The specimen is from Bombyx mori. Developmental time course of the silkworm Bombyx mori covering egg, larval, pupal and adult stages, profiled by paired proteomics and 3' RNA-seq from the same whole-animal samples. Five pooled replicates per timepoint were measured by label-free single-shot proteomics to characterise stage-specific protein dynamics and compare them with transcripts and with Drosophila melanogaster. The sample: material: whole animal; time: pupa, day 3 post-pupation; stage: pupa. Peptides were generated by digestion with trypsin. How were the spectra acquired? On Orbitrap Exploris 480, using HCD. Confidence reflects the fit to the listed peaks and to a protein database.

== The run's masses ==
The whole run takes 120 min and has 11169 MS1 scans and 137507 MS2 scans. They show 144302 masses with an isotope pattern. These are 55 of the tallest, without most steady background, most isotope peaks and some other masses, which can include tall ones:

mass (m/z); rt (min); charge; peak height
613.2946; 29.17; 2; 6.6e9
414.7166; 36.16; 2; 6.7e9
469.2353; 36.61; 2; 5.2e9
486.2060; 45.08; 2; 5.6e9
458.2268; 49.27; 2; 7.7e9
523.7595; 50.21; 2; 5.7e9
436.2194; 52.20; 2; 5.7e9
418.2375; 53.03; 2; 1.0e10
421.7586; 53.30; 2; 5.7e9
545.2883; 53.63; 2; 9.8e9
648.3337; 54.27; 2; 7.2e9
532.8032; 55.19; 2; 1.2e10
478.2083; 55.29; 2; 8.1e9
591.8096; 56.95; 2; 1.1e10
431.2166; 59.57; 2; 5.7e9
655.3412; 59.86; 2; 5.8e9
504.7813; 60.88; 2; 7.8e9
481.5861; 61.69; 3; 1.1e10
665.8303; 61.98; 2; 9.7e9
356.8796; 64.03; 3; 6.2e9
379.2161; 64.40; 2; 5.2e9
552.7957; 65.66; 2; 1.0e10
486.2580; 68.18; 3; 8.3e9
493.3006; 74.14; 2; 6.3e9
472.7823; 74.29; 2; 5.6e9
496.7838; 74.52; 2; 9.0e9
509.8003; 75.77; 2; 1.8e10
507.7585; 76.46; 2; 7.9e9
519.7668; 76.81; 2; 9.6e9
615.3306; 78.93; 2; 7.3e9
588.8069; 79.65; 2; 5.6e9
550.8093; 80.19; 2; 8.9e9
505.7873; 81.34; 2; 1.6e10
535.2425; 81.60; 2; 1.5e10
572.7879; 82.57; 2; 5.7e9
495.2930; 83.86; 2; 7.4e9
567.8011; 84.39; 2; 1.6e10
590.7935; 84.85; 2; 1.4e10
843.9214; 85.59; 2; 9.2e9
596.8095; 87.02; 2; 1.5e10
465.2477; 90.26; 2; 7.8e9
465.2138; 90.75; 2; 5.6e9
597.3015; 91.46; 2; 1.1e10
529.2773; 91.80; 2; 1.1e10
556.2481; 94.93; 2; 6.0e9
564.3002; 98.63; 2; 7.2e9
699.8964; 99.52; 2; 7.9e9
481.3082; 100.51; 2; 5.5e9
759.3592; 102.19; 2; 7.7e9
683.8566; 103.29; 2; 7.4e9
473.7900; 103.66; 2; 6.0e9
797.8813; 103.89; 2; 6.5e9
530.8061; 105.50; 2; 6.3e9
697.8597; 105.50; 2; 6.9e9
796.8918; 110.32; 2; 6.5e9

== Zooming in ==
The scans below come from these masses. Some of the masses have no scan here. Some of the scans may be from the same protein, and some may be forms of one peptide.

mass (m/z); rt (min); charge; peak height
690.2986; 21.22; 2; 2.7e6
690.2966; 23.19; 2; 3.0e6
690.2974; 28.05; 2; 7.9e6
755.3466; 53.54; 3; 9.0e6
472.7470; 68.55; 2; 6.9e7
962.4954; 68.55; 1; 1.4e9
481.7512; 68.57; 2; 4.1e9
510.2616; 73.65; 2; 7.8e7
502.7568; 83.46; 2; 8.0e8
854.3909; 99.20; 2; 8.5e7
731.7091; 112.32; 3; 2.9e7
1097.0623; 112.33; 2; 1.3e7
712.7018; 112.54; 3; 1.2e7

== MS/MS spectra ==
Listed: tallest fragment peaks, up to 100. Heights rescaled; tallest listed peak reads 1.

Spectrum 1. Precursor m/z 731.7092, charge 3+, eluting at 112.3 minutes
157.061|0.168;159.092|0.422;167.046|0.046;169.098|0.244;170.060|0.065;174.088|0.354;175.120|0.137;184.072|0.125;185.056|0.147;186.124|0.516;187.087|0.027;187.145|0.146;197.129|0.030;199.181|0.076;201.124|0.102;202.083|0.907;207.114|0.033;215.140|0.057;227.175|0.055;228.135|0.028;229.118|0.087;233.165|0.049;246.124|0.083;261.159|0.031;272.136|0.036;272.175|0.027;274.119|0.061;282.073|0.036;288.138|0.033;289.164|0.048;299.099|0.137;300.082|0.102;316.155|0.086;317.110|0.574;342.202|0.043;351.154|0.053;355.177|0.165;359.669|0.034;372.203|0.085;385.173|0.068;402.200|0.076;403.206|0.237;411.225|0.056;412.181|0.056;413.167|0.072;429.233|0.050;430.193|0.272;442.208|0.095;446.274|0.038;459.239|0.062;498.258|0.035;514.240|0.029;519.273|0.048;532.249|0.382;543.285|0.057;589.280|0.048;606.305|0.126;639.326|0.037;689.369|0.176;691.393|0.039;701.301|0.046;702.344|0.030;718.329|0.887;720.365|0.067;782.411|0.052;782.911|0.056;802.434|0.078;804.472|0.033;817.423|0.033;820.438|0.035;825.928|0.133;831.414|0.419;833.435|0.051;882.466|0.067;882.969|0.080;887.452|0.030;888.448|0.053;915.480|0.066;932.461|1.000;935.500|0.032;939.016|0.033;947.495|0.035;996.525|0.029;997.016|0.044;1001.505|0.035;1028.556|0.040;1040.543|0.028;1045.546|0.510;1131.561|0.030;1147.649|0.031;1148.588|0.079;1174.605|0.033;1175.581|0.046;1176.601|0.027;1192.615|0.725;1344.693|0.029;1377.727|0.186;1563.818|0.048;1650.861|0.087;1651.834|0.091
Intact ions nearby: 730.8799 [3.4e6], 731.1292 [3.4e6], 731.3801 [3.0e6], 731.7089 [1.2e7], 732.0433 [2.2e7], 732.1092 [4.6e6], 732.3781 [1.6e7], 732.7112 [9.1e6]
Best match: NSDLISWK[+57.0215]FITLWENNR, probability 90%
What each peak is: y1 175.12 | y2 289.16 | y3 403.21 | y4 532.25 | y5 718.33 | y5 2+ 359.67 | y6 831.41 | y7 932.46 | y8 1045.55 | y9 1192.62 | y10 1377.73 | y10 2+ 689.37 | y11 1563.82 | y11 2+ 782.41 | y12 1650.86 | y12 2+ 825.93 | y13 2+ 882.47 | y14 2+ 939.02 | y15 2+ 996.53 | b2 202.08 | b3 317.11 | b4 430.19 | b5 543.29 | b8 1001.51 | b9 1148.59 | y2-NH3 272.14 | y4-H2O 514.24 | y5-NH3 701.30 | y5-NH3 2+ 351.15 | y9-H2O 1174.61 | y9-NH3 1175.58 | y12-NH3 2+ 817.42 | b2-H2O 184.07 | b2-NH3 185.06 | b3-H2O 299.10 | b3-NH3 300.08 | b4-H2O 412.18 | b4-NH3 413.17 | b9-NH3 1131.56 | b11-H2O 1344.69 | b14-NH3 2+ 887.45 | a2 174.09 | a4 402.20 | internal-IT-CO 187.15 | internal-IT-H2O 197.13 | internal-LI-CO 199.18 | internal-IS 201.12 | internal-IT 215.14 | internal-LI 227.18 | internal-DL 229.12 | internal-FI-CO 233.17 | internal-SW-CO 246.12 | internal-FI 261.16 | internal-SW 274.12 | internal-DLI 342.20 | internal-WK[+57.0215] 372.20 | internal-SDLI 429.23 | internal-SWK[+57.0215] 459.24 | internal-WK[+57.0215]F 519.27 | internal-SWK[+57.0215]F 606.31 | imm W 159.09 | y11 2+ iso1 782.91 | y13 2+ iso1 882.97

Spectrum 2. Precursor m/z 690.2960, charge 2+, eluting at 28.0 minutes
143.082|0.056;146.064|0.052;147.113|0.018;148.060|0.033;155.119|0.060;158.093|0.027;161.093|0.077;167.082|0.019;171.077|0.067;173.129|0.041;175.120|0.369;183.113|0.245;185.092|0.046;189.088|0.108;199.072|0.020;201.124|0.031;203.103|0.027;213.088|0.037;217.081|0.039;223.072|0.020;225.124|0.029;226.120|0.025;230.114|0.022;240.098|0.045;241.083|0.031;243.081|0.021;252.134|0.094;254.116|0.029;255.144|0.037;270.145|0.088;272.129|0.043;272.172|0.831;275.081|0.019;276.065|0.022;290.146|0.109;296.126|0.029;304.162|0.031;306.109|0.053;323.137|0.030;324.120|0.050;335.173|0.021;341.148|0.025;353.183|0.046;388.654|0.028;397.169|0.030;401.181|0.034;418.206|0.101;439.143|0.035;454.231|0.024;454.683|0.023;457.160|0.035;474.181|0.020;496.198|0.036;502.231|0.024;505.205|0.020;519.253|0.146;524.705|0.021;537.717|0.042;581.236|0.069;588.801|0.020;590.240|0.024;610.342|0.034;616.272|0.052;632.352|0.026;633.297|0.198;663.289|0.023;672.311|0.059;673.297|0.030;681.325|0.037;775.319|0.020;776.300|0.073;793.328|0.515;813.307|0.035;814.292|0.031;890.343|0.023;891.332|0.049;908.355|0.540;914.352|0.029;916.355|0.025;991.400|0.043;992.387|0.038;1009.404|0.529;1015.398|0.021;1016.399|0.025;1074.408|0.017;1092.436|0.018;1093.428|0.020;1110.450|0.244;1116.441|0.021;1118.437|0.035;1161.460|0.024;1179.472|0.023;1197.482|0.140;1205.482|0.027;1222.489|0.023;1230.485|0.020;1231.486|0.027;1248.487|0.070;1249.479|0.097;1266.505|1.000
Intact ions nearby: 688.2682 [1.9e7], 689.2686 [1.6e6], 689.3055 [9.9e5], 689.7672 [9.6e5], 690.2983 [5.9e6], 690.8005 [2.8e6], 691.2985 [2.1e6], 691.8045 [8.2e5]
Best match: LSS[-18.0106]TTDC[+57.0215]NTQDR, probability 50%; else LS[-18.0106]STTDC[+57.0215]NTQDR, probability 40%
Same sequence; the site is what is uncertain.
What each peak is, assuming the first: y1 175.12 | y2 290.15 | y3 418.21 | y4 519.25 | y5 633.30 | y6 793.33 | y6 2+ 397.17 | y7 908.36 | y7 2+ 454.68 | y8 1009.40 | y8 2+ 505.21 | y9 1110.45 | y10 1179.47 | y10 2+ 590.24 | y11 1266.51 | b2 201.12 | b3 270.15 | b11 1205.48 | y1-NH3 158.09 | y3-NH3 401.18 | y4-NH3 502.23 | y5-NH3 616.27 | y6-H2O 775.32 | y6-NH3 776.30 | y6-NH3 2+ 388.65 | y7-H2O 890.34 | y7-NH3 891.33 | y8-H2O 991.40 | y8-H2O 2+ 496.20 | y9-H2O 1092.44 | y9-NH3 1093.43 | y10-H2O 1161.46 | y10-H2O 2+ 581.24 | y11-H2O 1248.49 | y11-NH3 1249.48 | b2-H2O 183.11 | b3-H2O 252.13 | b4-H2O 353.18 | b5-H2O 454.23 | a2 173.13 | internal-S[-18.0106]T-CO 143.08 | internal-S[-18.0106]T 171.08 | internal-TT-H2O 185.09 | internal-TD-CO 189.09 | internal-TD-H2O 199.07 | internal-TT 203.10 | internal-TD 217.08 | internal-TQ 230.11 | internal-C[+57.0215]N 275.08 | internal-DC[+57.0215] 276.07

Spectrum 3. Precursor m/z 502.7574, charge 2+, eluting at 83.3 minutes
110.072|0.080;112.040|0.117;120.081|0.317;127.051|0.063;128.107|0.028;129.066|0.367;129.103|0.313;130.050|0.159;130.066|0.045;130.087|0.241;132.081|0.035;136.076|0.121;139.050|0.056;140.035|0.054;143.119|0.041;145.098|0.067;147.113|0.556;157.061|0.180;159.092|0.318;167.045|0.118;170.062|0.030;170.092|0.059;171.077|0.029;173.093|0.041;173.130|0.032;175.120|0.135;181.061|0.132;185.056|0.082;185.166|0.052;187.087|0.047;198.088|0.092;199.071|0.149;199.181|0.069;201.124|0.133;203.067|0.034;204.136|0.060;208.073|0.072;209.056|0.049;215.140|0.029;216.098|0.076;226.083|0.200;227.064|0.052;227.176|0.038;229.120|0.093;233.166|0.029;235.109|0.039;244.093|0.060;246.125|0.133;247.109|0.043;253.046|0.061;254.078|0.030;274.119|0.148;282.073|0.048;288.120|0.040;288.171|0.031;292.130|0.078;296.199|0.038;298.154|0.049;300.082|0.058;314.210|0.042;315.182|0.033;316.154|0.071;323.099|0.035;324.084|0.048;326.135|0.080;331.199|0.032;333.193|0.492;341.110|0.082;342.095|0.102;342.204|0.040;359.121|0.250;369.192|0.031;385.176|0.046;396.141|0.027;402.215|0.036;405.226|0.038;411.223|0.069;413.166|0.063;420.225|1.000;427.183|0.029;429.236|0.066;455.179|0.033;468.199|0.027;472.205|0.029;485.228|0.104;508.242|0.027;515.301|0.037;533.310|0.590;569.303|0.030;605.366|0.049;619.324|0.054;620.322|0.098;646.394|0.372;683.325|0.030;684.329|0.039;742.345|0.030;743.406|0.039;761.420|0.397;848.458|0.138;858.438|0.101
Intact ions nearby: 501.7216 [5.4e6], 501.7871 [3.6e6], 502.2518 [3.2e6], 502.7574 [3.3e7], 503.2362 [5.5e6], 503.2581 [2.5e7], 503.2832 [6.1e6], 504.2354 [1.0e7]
Best match: [+42.0106]-NSDLISWK, probability 80%; else none of these, probability 20%
What each peak is: y1 147.11 | y2 333.19 | y3 420.23 | y4 533.31 | y5 646.39 | y6 761.42 | y7 848.46 | b1 157.06 | b2 244.09 | b3 359.12 | b4 472.21 | y1-H2O 129.10 | y1-NH3 130.09 | y2-H2O 315.18 | y3-H2O 402.22 | y4-H2O 515.30 | y6-H2O 743.41 | b2-H2O 226.08 | b2-NH3 227.06 | b3-H2O 341.11 | b3-NH3 342.10 | b4-NH3 455.18 | a1 129.07 | a2 216.10 | internal-IS-CO 173.13 | internal-SD-H2O 185.06 | internal-LI-CO 199.18 | internal-IS 201.12 | internal-SD 203.07 | internal-LI 227.18 | internal-DL 229.12 | internal-SW-CO 246.13 | internal-SW 274.12 | internal-LIS-H2O 296.20 | internal-LIS 314.21 | internal-SDL 316.15 | internal-DLI 342.20 | internal-SDLI 429.24 | imm W 159.09

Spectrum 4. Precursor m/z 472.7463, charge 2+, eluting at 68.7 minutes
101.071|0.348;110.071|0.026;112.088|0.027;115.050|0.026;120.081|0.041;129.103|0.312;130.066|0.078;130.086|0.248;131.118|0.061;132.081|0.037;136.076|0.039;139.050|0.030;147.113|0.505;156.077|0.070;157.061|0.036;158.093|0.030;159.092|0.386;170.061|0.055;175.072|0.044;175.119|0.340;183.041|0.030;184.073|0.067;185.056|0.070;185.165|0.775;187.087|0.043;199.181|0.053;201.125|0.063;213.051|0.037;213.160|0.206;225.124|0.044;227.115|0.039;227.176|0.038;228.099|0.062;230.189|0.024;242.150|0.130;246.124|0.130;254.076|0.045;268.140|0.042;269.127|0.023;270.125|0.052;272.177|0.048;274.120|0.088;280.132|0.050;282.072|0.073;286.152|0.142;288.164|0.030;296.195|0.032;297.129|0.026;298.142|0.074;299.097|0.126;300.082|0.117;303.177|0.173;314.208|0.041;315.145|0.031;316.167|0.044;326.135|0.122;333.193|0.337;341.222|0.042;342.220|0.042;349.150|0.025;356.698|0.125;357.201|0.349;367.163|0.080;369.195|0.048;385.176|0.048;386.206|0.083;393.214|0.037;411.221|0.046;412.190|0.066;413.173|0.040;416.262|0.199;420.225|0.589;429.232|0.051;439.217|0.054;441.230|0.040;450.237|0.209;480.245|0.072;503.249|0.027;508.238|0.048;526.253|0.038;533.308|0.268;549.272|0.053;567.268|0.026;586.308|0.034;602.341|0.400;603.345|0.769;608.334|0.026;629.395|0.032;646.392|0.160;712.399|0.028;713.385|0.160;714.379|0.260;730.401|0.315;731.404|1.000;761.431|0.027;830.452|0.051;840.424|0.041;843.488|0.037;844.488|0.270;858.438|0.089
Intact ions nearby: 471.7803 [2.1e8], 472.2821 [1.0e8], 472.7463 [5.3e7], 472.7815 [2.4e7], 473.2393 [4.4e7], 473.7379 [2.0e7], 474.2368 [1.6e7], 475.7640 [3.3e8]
Best match: NSD[-18.0106]LISWK, probability 60%; else NS[-18.0106]DLISWK, probability 30%
Same sequence; the site is what is uncertain.
What each peak is, assuming the first: y1 147.11 | y2 333.19 | y3 420.23 | y4 533.31 | y5 646.39 | y7 830.45 | b3 299.10 | b4 412.19 | y1-H2O 129.10 | y1-NH3 130.09 | y2-NH3 316.17 | b2-H2O 184.07 | b2-NH3 185.06 | b3-NH3 282.07 | b5-NH3 508.24 | internal-SD[-18.0106]L-H2O 280.13 | internal-SD[-18.0106]L 298.14 | internal-LIS 314.21 | imm W 159.09

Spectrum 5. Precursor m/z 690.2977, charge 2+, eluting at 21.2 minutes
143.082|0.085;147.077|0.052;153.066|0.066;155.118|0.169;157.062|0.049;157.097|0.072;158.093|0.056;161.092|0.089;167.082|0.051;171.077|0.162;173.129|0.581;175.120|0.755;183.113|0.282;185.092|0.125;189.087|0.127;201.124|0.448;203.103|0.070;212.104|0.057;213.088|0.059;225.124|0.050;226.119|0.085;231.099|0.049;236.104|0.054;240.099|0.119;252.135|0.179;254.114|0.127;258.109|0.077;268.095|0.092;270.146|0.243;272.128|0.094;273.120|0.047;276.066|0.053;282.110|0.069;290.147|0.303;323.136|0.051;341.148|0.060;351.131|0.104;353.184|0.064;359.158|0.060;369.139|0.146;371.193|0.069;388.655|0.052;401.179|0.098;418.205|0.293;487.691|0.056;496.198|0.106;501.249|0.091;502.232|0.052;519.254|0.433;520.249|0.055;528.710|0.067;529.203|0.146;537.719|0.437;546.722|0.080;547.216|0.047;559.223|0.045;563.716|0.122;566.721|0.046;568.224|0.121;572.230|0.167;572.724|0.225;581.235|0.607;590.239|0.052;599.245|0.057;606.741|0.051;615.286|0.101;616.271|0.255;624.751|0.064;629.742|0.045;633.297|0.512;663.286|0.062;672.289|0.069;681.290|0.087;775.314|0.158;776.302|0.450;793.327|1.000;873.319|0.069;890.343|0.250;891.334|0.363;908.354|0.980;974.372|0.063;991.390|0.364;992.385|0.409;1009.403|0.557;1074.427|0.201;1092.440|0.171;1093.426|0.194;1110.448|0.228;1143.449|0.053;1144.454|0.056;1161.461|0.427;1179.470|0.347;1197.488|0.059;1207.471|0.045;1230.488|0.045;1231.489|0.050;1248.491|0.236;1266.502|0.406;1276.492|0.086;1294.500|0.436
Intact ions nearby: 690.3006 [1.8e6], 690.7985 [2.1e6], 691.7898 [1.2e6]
Best match: LSS[-18.0106]TTDC[+57.0215]NTQDR, probability 45%; else LSST[-18.0106]TDC[+57.0215]NTQDR, probability 15%; else LSSTTD[-18.0106]C[+57.0215]NTQDR, probability 15%; else LSSTT[-18.0106]DC[+57.0215]NTQDR, probability 10%
Same sequence; the site is what is uncertain.
What each peak is, assuming the first: y1 175.12 | y2 290.15 | y3 418.21 | y4 519.25 | y5 633.30 | y6 793.33 | y7 908.35 | y8 1009.40 | y9 1110.45 | y10 1179.47 | y10 2+ 590.24 | y11 1266.50 | b2 201.12 | b3 270.15 | b4 371.19 | y1-NH3 158.09 | y2-NH3 273.12 | y3-NH3 401.18 | y4-NH3 502.23 | y5-H2O 615.29 | y5-NH3 616.27 | y6-H2O 775.31 | y6-NH3 776.30 | y6-NH3 2+ 388.66 | y7-H2O 890.34 | y7-NH3 891.33 | y8-H2O 991.39 | y8-NH3 992.39 | y8-H2O 2+ 496.20 | y9-H2O 1092.44 | y9-NH3 1093.43 | y9-H2O 2+ 546.72 | y9-NH3 2+ 547.22 | y10-H2O 1161.46 | y10-H2O 2+ 581.24 | y11-H2O 1248.49 | y11-H2O 2+ 624.75 | b2-H2O 183.11 | b3-H2O 252.14 | b4-H2O 353.18 | a2 173.13 | prec-H2O 2+ 681.29 | internal-S[-18.0106]T-CO 143.08 | internal-S[-18.0106]T-H2O 153.07 | internal-SS[-18.0106] 157.06 | internal-S[-18.0106]T 171.08 | internal-TT-H2O 185.09 | internal-TT 203.10 | internal-SS[-18.0106]T-H2O 240.10 | internal-SS[-18.0106]T 258.11 | internal-DC[+57.0215] 276.07 | internal-SS[-18.0106]TT 359.16

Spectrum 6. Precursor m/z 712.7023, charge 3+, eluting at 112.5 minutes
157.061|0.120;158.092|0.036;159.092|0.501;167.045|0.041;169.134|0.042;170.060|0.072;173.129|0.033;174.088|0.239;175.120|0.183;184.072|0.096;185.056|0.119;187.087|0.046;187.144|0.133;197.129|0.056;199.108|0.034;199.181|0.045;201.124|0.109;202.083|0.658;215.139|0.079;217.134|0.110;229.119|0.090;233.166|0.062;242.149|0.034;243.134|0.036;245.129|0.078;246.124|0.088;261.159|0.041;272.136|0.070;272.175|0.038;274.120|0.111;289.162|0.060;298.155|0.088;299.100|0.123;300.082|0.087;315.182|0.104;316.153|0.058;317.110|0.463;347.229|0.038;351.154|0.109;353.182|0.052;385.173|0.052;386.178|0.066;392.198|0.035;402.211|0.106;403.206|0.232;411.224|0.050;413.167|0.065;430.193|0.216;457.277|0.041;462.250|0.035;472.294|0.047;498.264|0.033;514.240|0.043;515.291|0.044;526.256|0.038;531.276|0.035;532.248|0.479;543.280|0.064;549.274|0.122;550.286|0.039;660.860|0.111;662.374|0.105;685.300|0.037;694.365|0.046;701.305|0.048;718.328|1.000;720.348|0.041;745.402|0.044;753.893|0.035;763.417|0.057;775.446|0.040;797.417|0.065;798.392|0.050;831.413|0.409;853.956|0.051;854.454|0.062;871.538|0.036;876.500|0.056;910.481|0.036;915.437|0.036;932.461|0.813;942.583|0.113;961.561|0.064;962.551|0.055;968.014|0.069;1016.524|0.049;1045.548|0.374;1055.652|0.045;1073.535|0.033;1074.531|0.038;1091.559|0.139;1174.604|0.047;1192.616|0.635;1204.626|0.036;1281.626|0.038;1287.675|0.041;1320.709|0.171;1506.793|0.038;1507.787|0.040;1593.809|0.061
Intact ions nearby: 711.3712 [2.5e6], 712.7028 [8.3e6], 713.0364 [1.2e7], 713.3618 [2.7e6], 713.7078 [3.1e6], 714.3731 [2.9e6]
Compared with scan 1, this peptide measures about 57.02 Da lighter. The peaks in common include that scan's y2, y3, y4, y5, y6, y7, y8 and y9. Shifted by that mass, divided by the ion's charge: scan 1's b9 to 1091.56, y10 to 1320.71, y10 2+ to 660.86, y11 to 1506.79, y11 2+ to 753.89.
Best match: NSDLISWKFITLWENNR, probability 99%
What each peak is: y1 175.12 | y2 289.16 | y3 403.21 | y4 532.25 | y5 718.33 | y6 831.41 | y7 932.46 | y8 1045.55 | y9 1192.62 | y10 1320.71 | y10 2+ 660.86 | y11 1506.79 | y11 2+ 753.89 | y12 1593.81 | y12 2+ 797.42 | y13 2+ 853.96 | y15 2+ 968.01 | b2 202.08 | b3 317.11 | b4 430.19 | b5 543.28 | b9 1091.56 | b10 1204.63 | y1-NH3 158.09 | y2-NH3 272.14 | y3-NH3 386.18 | y4-H2O 514.24 | y5-NH3 701.31 | y5-NH3 2+ 351.15 | y7-NH3 915.44 | y9-H2O 1174.60 | b2-H2O 184.07 | b2-NH3 185.06 | b3-H2O 299.10 | b3-NH3 300.08 | b4-NH3 413.17 | b5-NH3 526.26 | b9-H2O 1073.54 | b9-NH3 1074.53 | b11-H2O 1287.68 | a2 174.09 | internal-IS-CO 173.13 | internal-IT-CO 187.14 | internal-IT-H2O 197.13 | internal-IS 201.12 | internal-IT 215.14 | internal-DL 229.12 | internal-FI-CO 233.17 | internal-SW-CO 246.12 | internal-FI 261.16 | internal-SW 274.12 | internal-WK 315.18 | internal-SDL 316.15 | internal-WKF 462.25 | imm W 159.09 | y13 2+ iso1 854.45 | y11 iso1 1507.79

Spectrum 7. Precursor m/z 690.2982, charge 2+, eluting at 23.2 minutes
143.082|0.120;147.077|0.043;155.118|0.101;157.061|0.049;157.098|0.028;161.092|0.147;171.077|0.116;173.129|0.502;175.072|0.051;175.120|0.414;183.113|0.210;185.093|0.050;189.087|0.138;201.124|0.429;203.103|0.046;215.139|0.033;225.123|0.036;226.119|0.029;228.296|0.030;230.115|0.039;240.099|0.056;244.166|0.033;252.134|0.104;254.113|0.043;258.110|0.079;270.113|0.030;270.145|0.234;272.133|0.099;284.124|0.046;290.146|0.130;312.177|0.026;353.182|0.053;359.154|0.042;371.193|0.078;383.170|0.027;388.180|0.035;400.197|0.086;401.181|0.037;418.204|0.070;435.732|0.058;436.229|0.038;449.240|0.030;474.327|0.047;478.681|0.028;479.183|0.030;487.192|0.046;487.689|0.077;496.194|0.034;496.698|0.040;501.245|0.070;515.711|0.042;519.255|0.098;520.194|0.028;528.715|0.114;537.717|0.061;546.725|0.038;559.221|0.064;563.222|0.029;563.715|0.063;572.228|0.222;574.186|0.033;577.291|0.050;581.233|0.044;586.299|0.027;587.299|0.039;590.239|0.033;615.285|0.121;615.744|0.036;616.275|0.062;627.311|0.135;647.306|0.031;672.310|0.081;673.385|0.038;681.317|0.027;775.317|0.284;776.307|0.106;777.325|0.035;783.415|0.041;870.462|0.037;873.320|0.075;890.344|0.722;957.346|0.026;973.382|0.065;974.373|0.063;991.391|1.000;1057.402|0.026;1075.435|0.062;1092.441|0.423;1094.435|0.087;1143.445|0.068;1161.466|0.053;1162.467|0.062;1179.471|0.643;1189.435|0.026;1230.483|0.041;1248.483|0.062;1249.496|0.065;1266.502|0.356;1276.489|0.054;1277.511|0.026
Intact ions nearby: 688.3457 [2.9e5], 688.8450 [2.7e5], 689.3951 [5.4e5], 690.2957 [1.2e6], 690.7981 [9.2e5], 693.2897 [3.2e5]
Best match: LSSTTDC[+57.0215]NT[-18.0106]QDR, probability 80%; else none of these, probability 20%
What each peak is: y1 175.12 | y2 290.15 | y3 418.20 | y4 501.25 | y5 615.29 | y6 775.32 | y7 890.34 | y8 991.39 | y8 2+ 496.19 | y9 1092.44 | y9 2+ 546.73 | y10 1179.47 | y10 2+ 590.24 | y11 1266.50 | b2 201.12 | y2-H2O 272.13 | y3-H2O 400.20 | y3-NH3 401.18 | y7-NH3 873.32 | y8-H2O 973.38 | y8-NH3 974.37 | y8-H2O 2+ 487.19 | y8-NH3 2+ 487.69 | y9-H2O 2+ 537.72 | y10-H2O 1161.47 | y10-H2O 2+ 581.23 | y11-H2O 1248.48 | b2-H2O 183.11 | b3-H2O 270.15 | b4-H2O 371.19 | a2 173.13 | internal-SS-CO 147.08 | internal-SS-H2O 157.06 | internal-ST-CO 161.09 | internal-ST-H2O 171.08 | internal-SS 175.07 | internal-TT-H2O 185.09 | internal-ST 189.09 | internal-TT 203.10 | y8 2+ iso1 496.70 | y10-H2O iso1 1162.47 | y11-H2O iso1 1249.50

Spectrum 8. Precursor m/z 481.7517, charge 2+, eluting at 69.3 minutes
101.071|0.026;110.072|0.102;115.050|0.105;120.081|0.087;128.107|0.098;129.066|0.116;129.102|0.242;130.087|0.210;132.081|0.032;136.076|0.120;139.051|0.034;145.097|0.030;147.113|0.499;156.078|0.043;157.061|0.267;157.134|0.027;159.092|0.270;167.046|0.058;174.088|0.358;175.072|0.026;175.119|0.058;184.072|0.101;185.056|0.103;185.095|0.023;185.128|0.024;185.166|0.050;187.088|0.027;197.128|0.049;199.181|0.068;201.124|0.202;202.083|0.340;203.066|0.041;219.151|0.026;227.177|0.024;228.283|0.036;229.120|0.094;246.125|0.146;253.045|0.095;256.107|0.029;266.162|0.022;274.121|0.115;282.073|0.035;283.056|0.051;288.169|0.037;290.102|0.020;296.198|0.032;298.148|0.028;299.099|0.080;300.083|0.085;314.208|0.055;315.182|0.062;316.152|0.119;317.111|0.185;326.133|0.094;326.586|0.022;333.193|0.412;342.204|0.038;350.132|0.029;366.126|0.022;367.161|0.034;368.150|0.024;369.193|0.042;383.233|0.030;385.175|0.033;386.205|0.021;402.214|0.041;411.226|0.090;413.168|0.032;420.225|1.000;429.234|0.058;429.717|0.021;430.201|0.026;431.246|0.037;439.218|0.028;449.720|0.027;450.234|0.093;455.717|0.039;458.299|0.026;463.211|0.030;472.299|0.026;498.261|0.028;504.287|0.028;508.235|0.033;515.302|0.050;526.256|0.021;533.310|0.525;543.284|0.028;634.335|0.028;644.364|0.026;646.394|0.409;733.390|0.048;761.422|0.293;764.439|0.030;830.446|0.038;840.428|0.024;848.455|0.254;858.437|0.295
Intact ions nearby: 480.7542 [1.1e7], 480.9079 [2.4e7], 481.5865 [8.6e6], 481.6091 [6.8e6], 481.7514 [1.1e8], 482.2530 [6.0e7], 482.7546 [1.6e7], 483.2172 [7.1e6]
Relative to scan 6, the neutral mass is about 1173.60 Da lighter. The peaks in common include scan 6's b2, b3 and b5. Moved by the same mass: scan 6's y10 to 147.11 (y1 here), y11 to 333.19 (y2 here).
Best match: NSDLISWK, probability 99%
What each peak is: y1 147.11 | y2 333.19 | y3 420.23 | y4 533.31 | y5 646.39 | y6 761.42 | y7 848.46 | b2 202.08 | b3 317.11 | b5 543.28 | y1-H2O 129.10 | y1-NH3 130.09 | y2-H2O 315.18 | y3-H2O 402.21 | y4-H2O 515.30 | y7-H2O 830.45 | b2-H2O 184.07 | b2-NH3 185.06 | b3-H2O 299.10 | b3-NH3 300.08 | b4-NH3 413.17 | b5-NH3 526.26 | a2 174.09 | internal-SD-CO 175.07 | internal-LI-CO 199.18 | internal-IS 201.12 | internal-SD 203.07 | internal-LI 227.18 | internal-DL 229.12 | internal-SW-CO 246.13 | internal-SW-H2O 256.11 | internal-SW 274.12 | internal-LIS-H2O 296.20 | internal-LIS 314.21 | internal-SDL 316.15 | internal-DLI 342.20 | internal-SDLI 429.23 | imm W 159.09

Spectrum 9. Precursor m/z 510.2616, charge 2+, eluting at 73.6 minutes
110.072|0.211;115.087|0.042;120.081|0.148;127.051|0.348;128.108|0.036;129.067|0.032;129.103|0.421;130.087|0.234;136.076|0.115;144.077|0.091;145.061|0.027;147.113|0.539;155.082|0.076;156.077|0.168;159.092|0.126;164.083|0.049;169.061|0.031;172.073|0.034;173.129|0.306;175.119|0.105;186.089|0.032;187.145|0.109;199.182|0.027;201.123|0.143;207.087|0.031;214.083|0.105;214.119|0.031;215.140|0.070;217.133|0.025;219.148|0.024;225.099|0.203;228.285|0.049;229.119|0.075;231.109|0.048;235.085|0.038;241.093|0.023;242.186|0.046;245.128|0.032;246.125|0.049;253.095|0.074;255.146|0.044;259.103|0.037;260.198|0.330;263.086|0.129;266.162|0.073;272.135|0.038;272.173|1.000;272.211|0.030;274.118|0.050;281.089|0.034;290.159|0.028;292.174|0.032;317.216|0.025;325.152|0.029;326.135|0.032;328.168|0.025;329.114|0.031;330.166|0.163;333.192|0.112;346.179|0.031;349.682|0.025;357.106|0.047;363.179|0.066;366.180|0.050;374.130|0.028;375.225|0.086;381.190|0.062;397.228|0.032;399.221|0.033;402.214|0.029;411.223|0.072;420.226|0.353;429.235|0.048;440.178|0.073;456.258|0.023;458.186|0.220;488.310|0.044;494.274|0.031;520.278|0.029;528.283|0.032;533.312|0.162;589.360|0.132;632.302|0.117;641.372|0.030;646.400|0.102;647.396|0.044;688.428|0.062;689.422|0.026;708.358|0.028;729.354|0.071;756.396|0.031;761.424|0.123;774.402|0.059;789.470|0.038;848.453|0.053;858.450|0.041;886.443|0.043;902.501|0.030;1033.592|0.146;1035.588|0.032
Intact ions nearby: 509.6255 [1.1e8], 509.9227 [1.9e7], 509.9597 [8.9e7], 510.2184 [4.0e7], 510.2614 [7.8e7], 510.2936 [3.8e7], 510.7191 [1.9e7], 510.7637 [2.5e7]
Compared with scan 8, this peptide measures about 57.02 Da heavier. Shared peaks include scan 8's y1, y2, y3, y4, y5, y6 and y7. Shifted by that mass: scan 8's b2 to 259.10, b3 to 374.13.
Best match: [+57.0215]-NSDLISWK, probability 90%
What each peak is: y1 147.11 | y2 333.19 | y3 420.23 | y4 533.31 | y5 646.40 | y6 761.42 | y7 848.45 | b1 172.07 | b2 259.10 | b3 374.13 | y1-H2O 129.10 | y1-NH3 130.09 | y3-H2O 402.21 | b2-H2O 241.09 | b3-NH3 357.11 | a1 144.08 | a2 231.11 | internal-SDLI 429.24 | imm W 159.09

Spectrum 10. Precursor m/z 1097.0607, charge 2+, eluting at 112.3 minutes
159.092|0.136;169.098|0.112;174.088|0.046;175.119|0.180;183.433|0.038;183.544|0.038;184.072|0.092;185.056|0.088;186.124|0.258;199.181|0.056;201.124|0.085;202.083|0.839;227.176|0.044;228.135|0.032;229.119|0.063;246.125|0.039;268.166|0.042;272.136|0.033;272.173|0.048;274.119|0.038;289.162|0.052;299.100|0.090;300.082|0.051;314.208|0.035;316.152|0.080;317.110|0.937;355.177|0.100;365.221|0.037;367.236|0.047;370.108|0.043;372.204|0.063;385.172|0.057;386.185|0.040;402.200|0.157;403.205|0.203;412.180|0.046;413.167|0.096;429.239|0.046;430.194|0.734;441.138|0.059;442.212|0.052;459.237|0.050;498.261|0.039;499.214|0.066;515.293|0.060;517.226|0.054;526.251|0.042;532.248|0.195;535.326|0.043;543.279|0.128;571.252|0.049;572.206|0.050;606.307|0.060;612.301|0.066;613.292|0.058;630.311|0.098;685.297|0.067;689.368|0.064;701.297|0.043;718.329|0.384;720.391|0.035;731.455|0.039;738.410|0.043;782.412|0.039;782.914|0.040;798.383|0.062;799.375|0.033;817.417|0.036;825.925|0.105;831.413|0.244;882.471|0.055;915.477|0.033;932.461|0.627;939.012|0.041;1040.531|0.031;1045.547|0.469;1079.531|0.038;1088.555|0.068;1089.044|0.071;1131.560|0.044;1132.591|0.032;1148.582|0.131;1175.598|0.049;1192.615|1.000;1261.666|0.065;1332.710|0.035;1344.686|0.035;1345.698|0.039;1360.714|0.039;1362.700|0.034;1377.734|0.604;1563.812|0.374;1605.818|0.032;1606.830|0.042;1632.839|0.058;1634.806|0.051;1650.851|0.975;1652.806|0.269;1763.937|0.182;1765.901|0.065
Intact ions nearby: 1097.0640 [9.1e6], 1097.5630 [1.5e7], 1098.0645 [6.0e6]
Same neutral mass as scan 1, at another charge and at about the same time. Recurring here: that scan's y10, y10 2+, y11, y11 2+, y12, y12 2+, y13 2+ and y14 2+.
Best match: NSDLISWK[+57.0215]FITLWENNR, probability 90%
What each peak is: y1 175.12 | y2 289.16 | y3 403.21 | y4 532.25 | y5 718.33 | y6 831.41 | y7 932.46 | y8 1045.55 | y9 1192.62 | y10 1377.73 | y10 2+ 689.37 | y11 1563.81 | y11 2+ 782.41 | y12 1650.85 | y12 2+ 825.93 | y13 1763.94 | y13 2+ 882.47 | y14 2+ 939.01 | b2 202.08 | b3 317.11 | b4 430.19 | b5 543.28 | b6 630.31 | b9 1148.58 | b10 1261.67 | b11 1362.70 | y2-NH3 272.14 | y5-NH3 701.30 | y9-NH3 1175.60 | y10-NH3 1360.71 | y12-H2O 1632.84 | y12-NH3 2+ 817.42 | b2-H2O 184.07 | b2-NH3 185.06 | b3-H2O 299.10 | b3-NH3 300.08 | b4-H2O 412.18 | b4-NH3 413.17 | b5-NH3 526.25 | b6-H2O 612.30 | b6-NH3 613.29 | b7-H2O 798.38 | b9-NH3 1131.56 | b11-H2O 1344.69 | a2 174.09 | a4 402.20 | prec-NH3 2+ 1088.56 | internal-LI-CO 199.18 | internal-IS 201.12 | internal-LI 227.18 | internal-DL 229.12 | internal-SW-CO 246.13 | internal-SW 274.12 | internal-LIS 314.21 | internal-SDL 316.15 | internal-WK[+57.0215] 372.20 | internal-SDLI 429.24 | internal-SWK[+57.0215] 459.24 | internal-SWK[+57.0215]F 606.31 | imm W 159.09 | y11 2+ iso1 782.91 | b11-H2O iso1 1345.70

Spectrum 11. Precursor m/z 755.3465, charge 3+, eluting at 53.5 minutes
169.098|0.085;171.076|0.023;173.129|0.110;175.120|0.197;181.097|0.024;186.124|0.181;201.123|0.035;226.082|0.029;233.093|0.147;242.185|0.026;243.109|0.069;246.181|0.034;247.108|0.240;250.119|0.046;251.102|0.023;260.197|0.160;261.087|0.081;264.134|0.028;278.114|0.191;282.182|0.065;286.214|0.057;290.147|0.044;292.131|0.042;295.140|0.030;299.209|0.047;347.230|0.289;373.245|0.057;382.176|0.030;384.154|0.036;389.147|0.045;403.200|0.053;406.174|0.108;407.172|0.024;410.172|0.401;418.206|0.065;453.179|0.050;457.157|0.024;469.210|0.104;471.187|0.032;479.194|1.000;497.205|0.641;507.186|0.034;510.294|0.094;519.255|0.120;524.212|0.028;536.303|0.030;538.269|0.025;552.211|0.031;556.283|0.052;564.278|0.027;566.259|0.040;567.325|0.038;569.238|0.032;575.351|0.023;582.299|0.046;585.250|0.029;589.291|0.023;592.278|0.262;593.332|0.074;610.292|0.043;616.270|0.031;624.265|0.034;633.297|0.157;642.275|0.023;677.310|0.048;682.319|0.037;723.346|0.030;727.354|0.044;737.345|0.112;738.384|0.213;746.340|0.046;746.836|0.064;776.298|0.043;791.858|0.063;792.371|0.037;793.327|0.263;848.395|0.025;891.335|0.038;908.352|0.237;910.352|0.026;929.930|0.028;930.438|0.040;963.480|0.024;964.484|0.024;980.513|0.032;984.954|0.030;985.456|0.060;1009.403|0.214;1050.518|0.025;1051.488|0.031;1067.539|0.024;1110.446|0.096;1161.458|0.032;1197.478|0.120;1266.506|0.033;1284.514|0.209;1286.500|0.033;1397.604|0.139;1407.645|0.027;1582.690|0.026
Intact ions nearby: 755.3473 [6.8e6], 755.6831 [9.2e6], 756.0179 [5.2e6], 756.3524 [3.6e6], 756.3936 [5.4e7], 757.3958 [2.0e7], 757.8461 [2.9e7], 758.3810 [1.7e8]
Best match: YNQYLK[+57.0215]LSSTTDC[+57.0215]NTQDR, probability 90%
What each peak is: y1 175.12 | y2 290.15 | y3 418.21 | y4 519.26 | y5 633.30 | y6 793.33 | y7 908.35 | y8 1009.40 | y9 1110.45 | y10 1197.48 | y11 1284.51 | y12 1397.60 | y13 1582.69 | y13 2+ 791.86 | y14 2+ 848.40 | y15 2+ 929.93 | b2 278.11 | b3 406.17 | b4 569.24 | b5 682.32 | b7 980.51 | b8 1067.54 | y5-NH3 616.27 | y6-NH3 776.30 | y7-NH3 891.34 | y11-H2O 1266.51 | y16-H2O 2+ 984.95 | y16-NH3 2+ 985.46 | b2-NH3 261.09 | b3-NH3 389.15 | b4-NH3 552.21 | b7-NH3 963.48 | b8-NH3 1050.52 | b12-H2O 2+ 727.35 | a2 250.12 | y15 2+ iso1 930.44 | b7-NH3 iso1 964.48

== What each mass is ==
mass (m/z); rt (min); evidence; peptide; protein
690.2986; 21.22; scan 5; LSS[-18.0106]TTDC[+57.0215]NTQDR (site uncertain); LP4 (or a close relative)
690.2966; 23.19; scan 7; LSSTTDC[+57.0215]NT[-18.0106]QDR (uncertain); LP4 (or a close relative), if the peptide is right
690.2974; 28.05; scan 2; LSS[-18.0106]TTDC[+57.0215]NTQDR (site uncertain); LP4 (or a close relative)
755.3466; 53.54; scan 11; YNQYLK[+57.0215]LSSTTDC[+57.0215]NTQDR; LP4 (or a close relative)
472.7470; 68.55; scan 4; NSD[-18.0106]LISWK (site uncertain); LP4 (or a close relative)
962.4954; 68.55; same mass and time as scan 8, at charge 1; NSDLISWK; LP4 (or a close relative)
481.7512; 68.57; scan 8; NSDLISWK; LP4 (or a close relative)
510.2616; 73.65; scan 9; [+57.0215]-NSDLISWK; LP4 (or a close relative)
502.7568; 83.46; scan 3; [+42.0106]-NSDLISWK (uncertain); LP4 (or a close relative), if the peptide is right
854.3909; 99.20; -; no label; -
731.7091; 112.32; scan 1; NSDLISWK[+57.0215]FITLWENNR; LP4
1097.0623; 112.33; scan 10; NSDLISWK[+57.0215]FITLWENNR; LP4
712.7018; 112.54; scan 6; NSDLISWKFITLWENNR; LP4

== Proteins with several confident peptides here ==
- Scans 1, 2, 4, 5, 6, 8, 9, 10 and 11: 4 peptides of Low molecular mass lipoprotein 4 (LP4, Q00801). These scans cover residues 146-162 and 172-189 of its 263 residues. 3 of the peptides could also come from a close relative. Scans 3 and 7 may belong here too.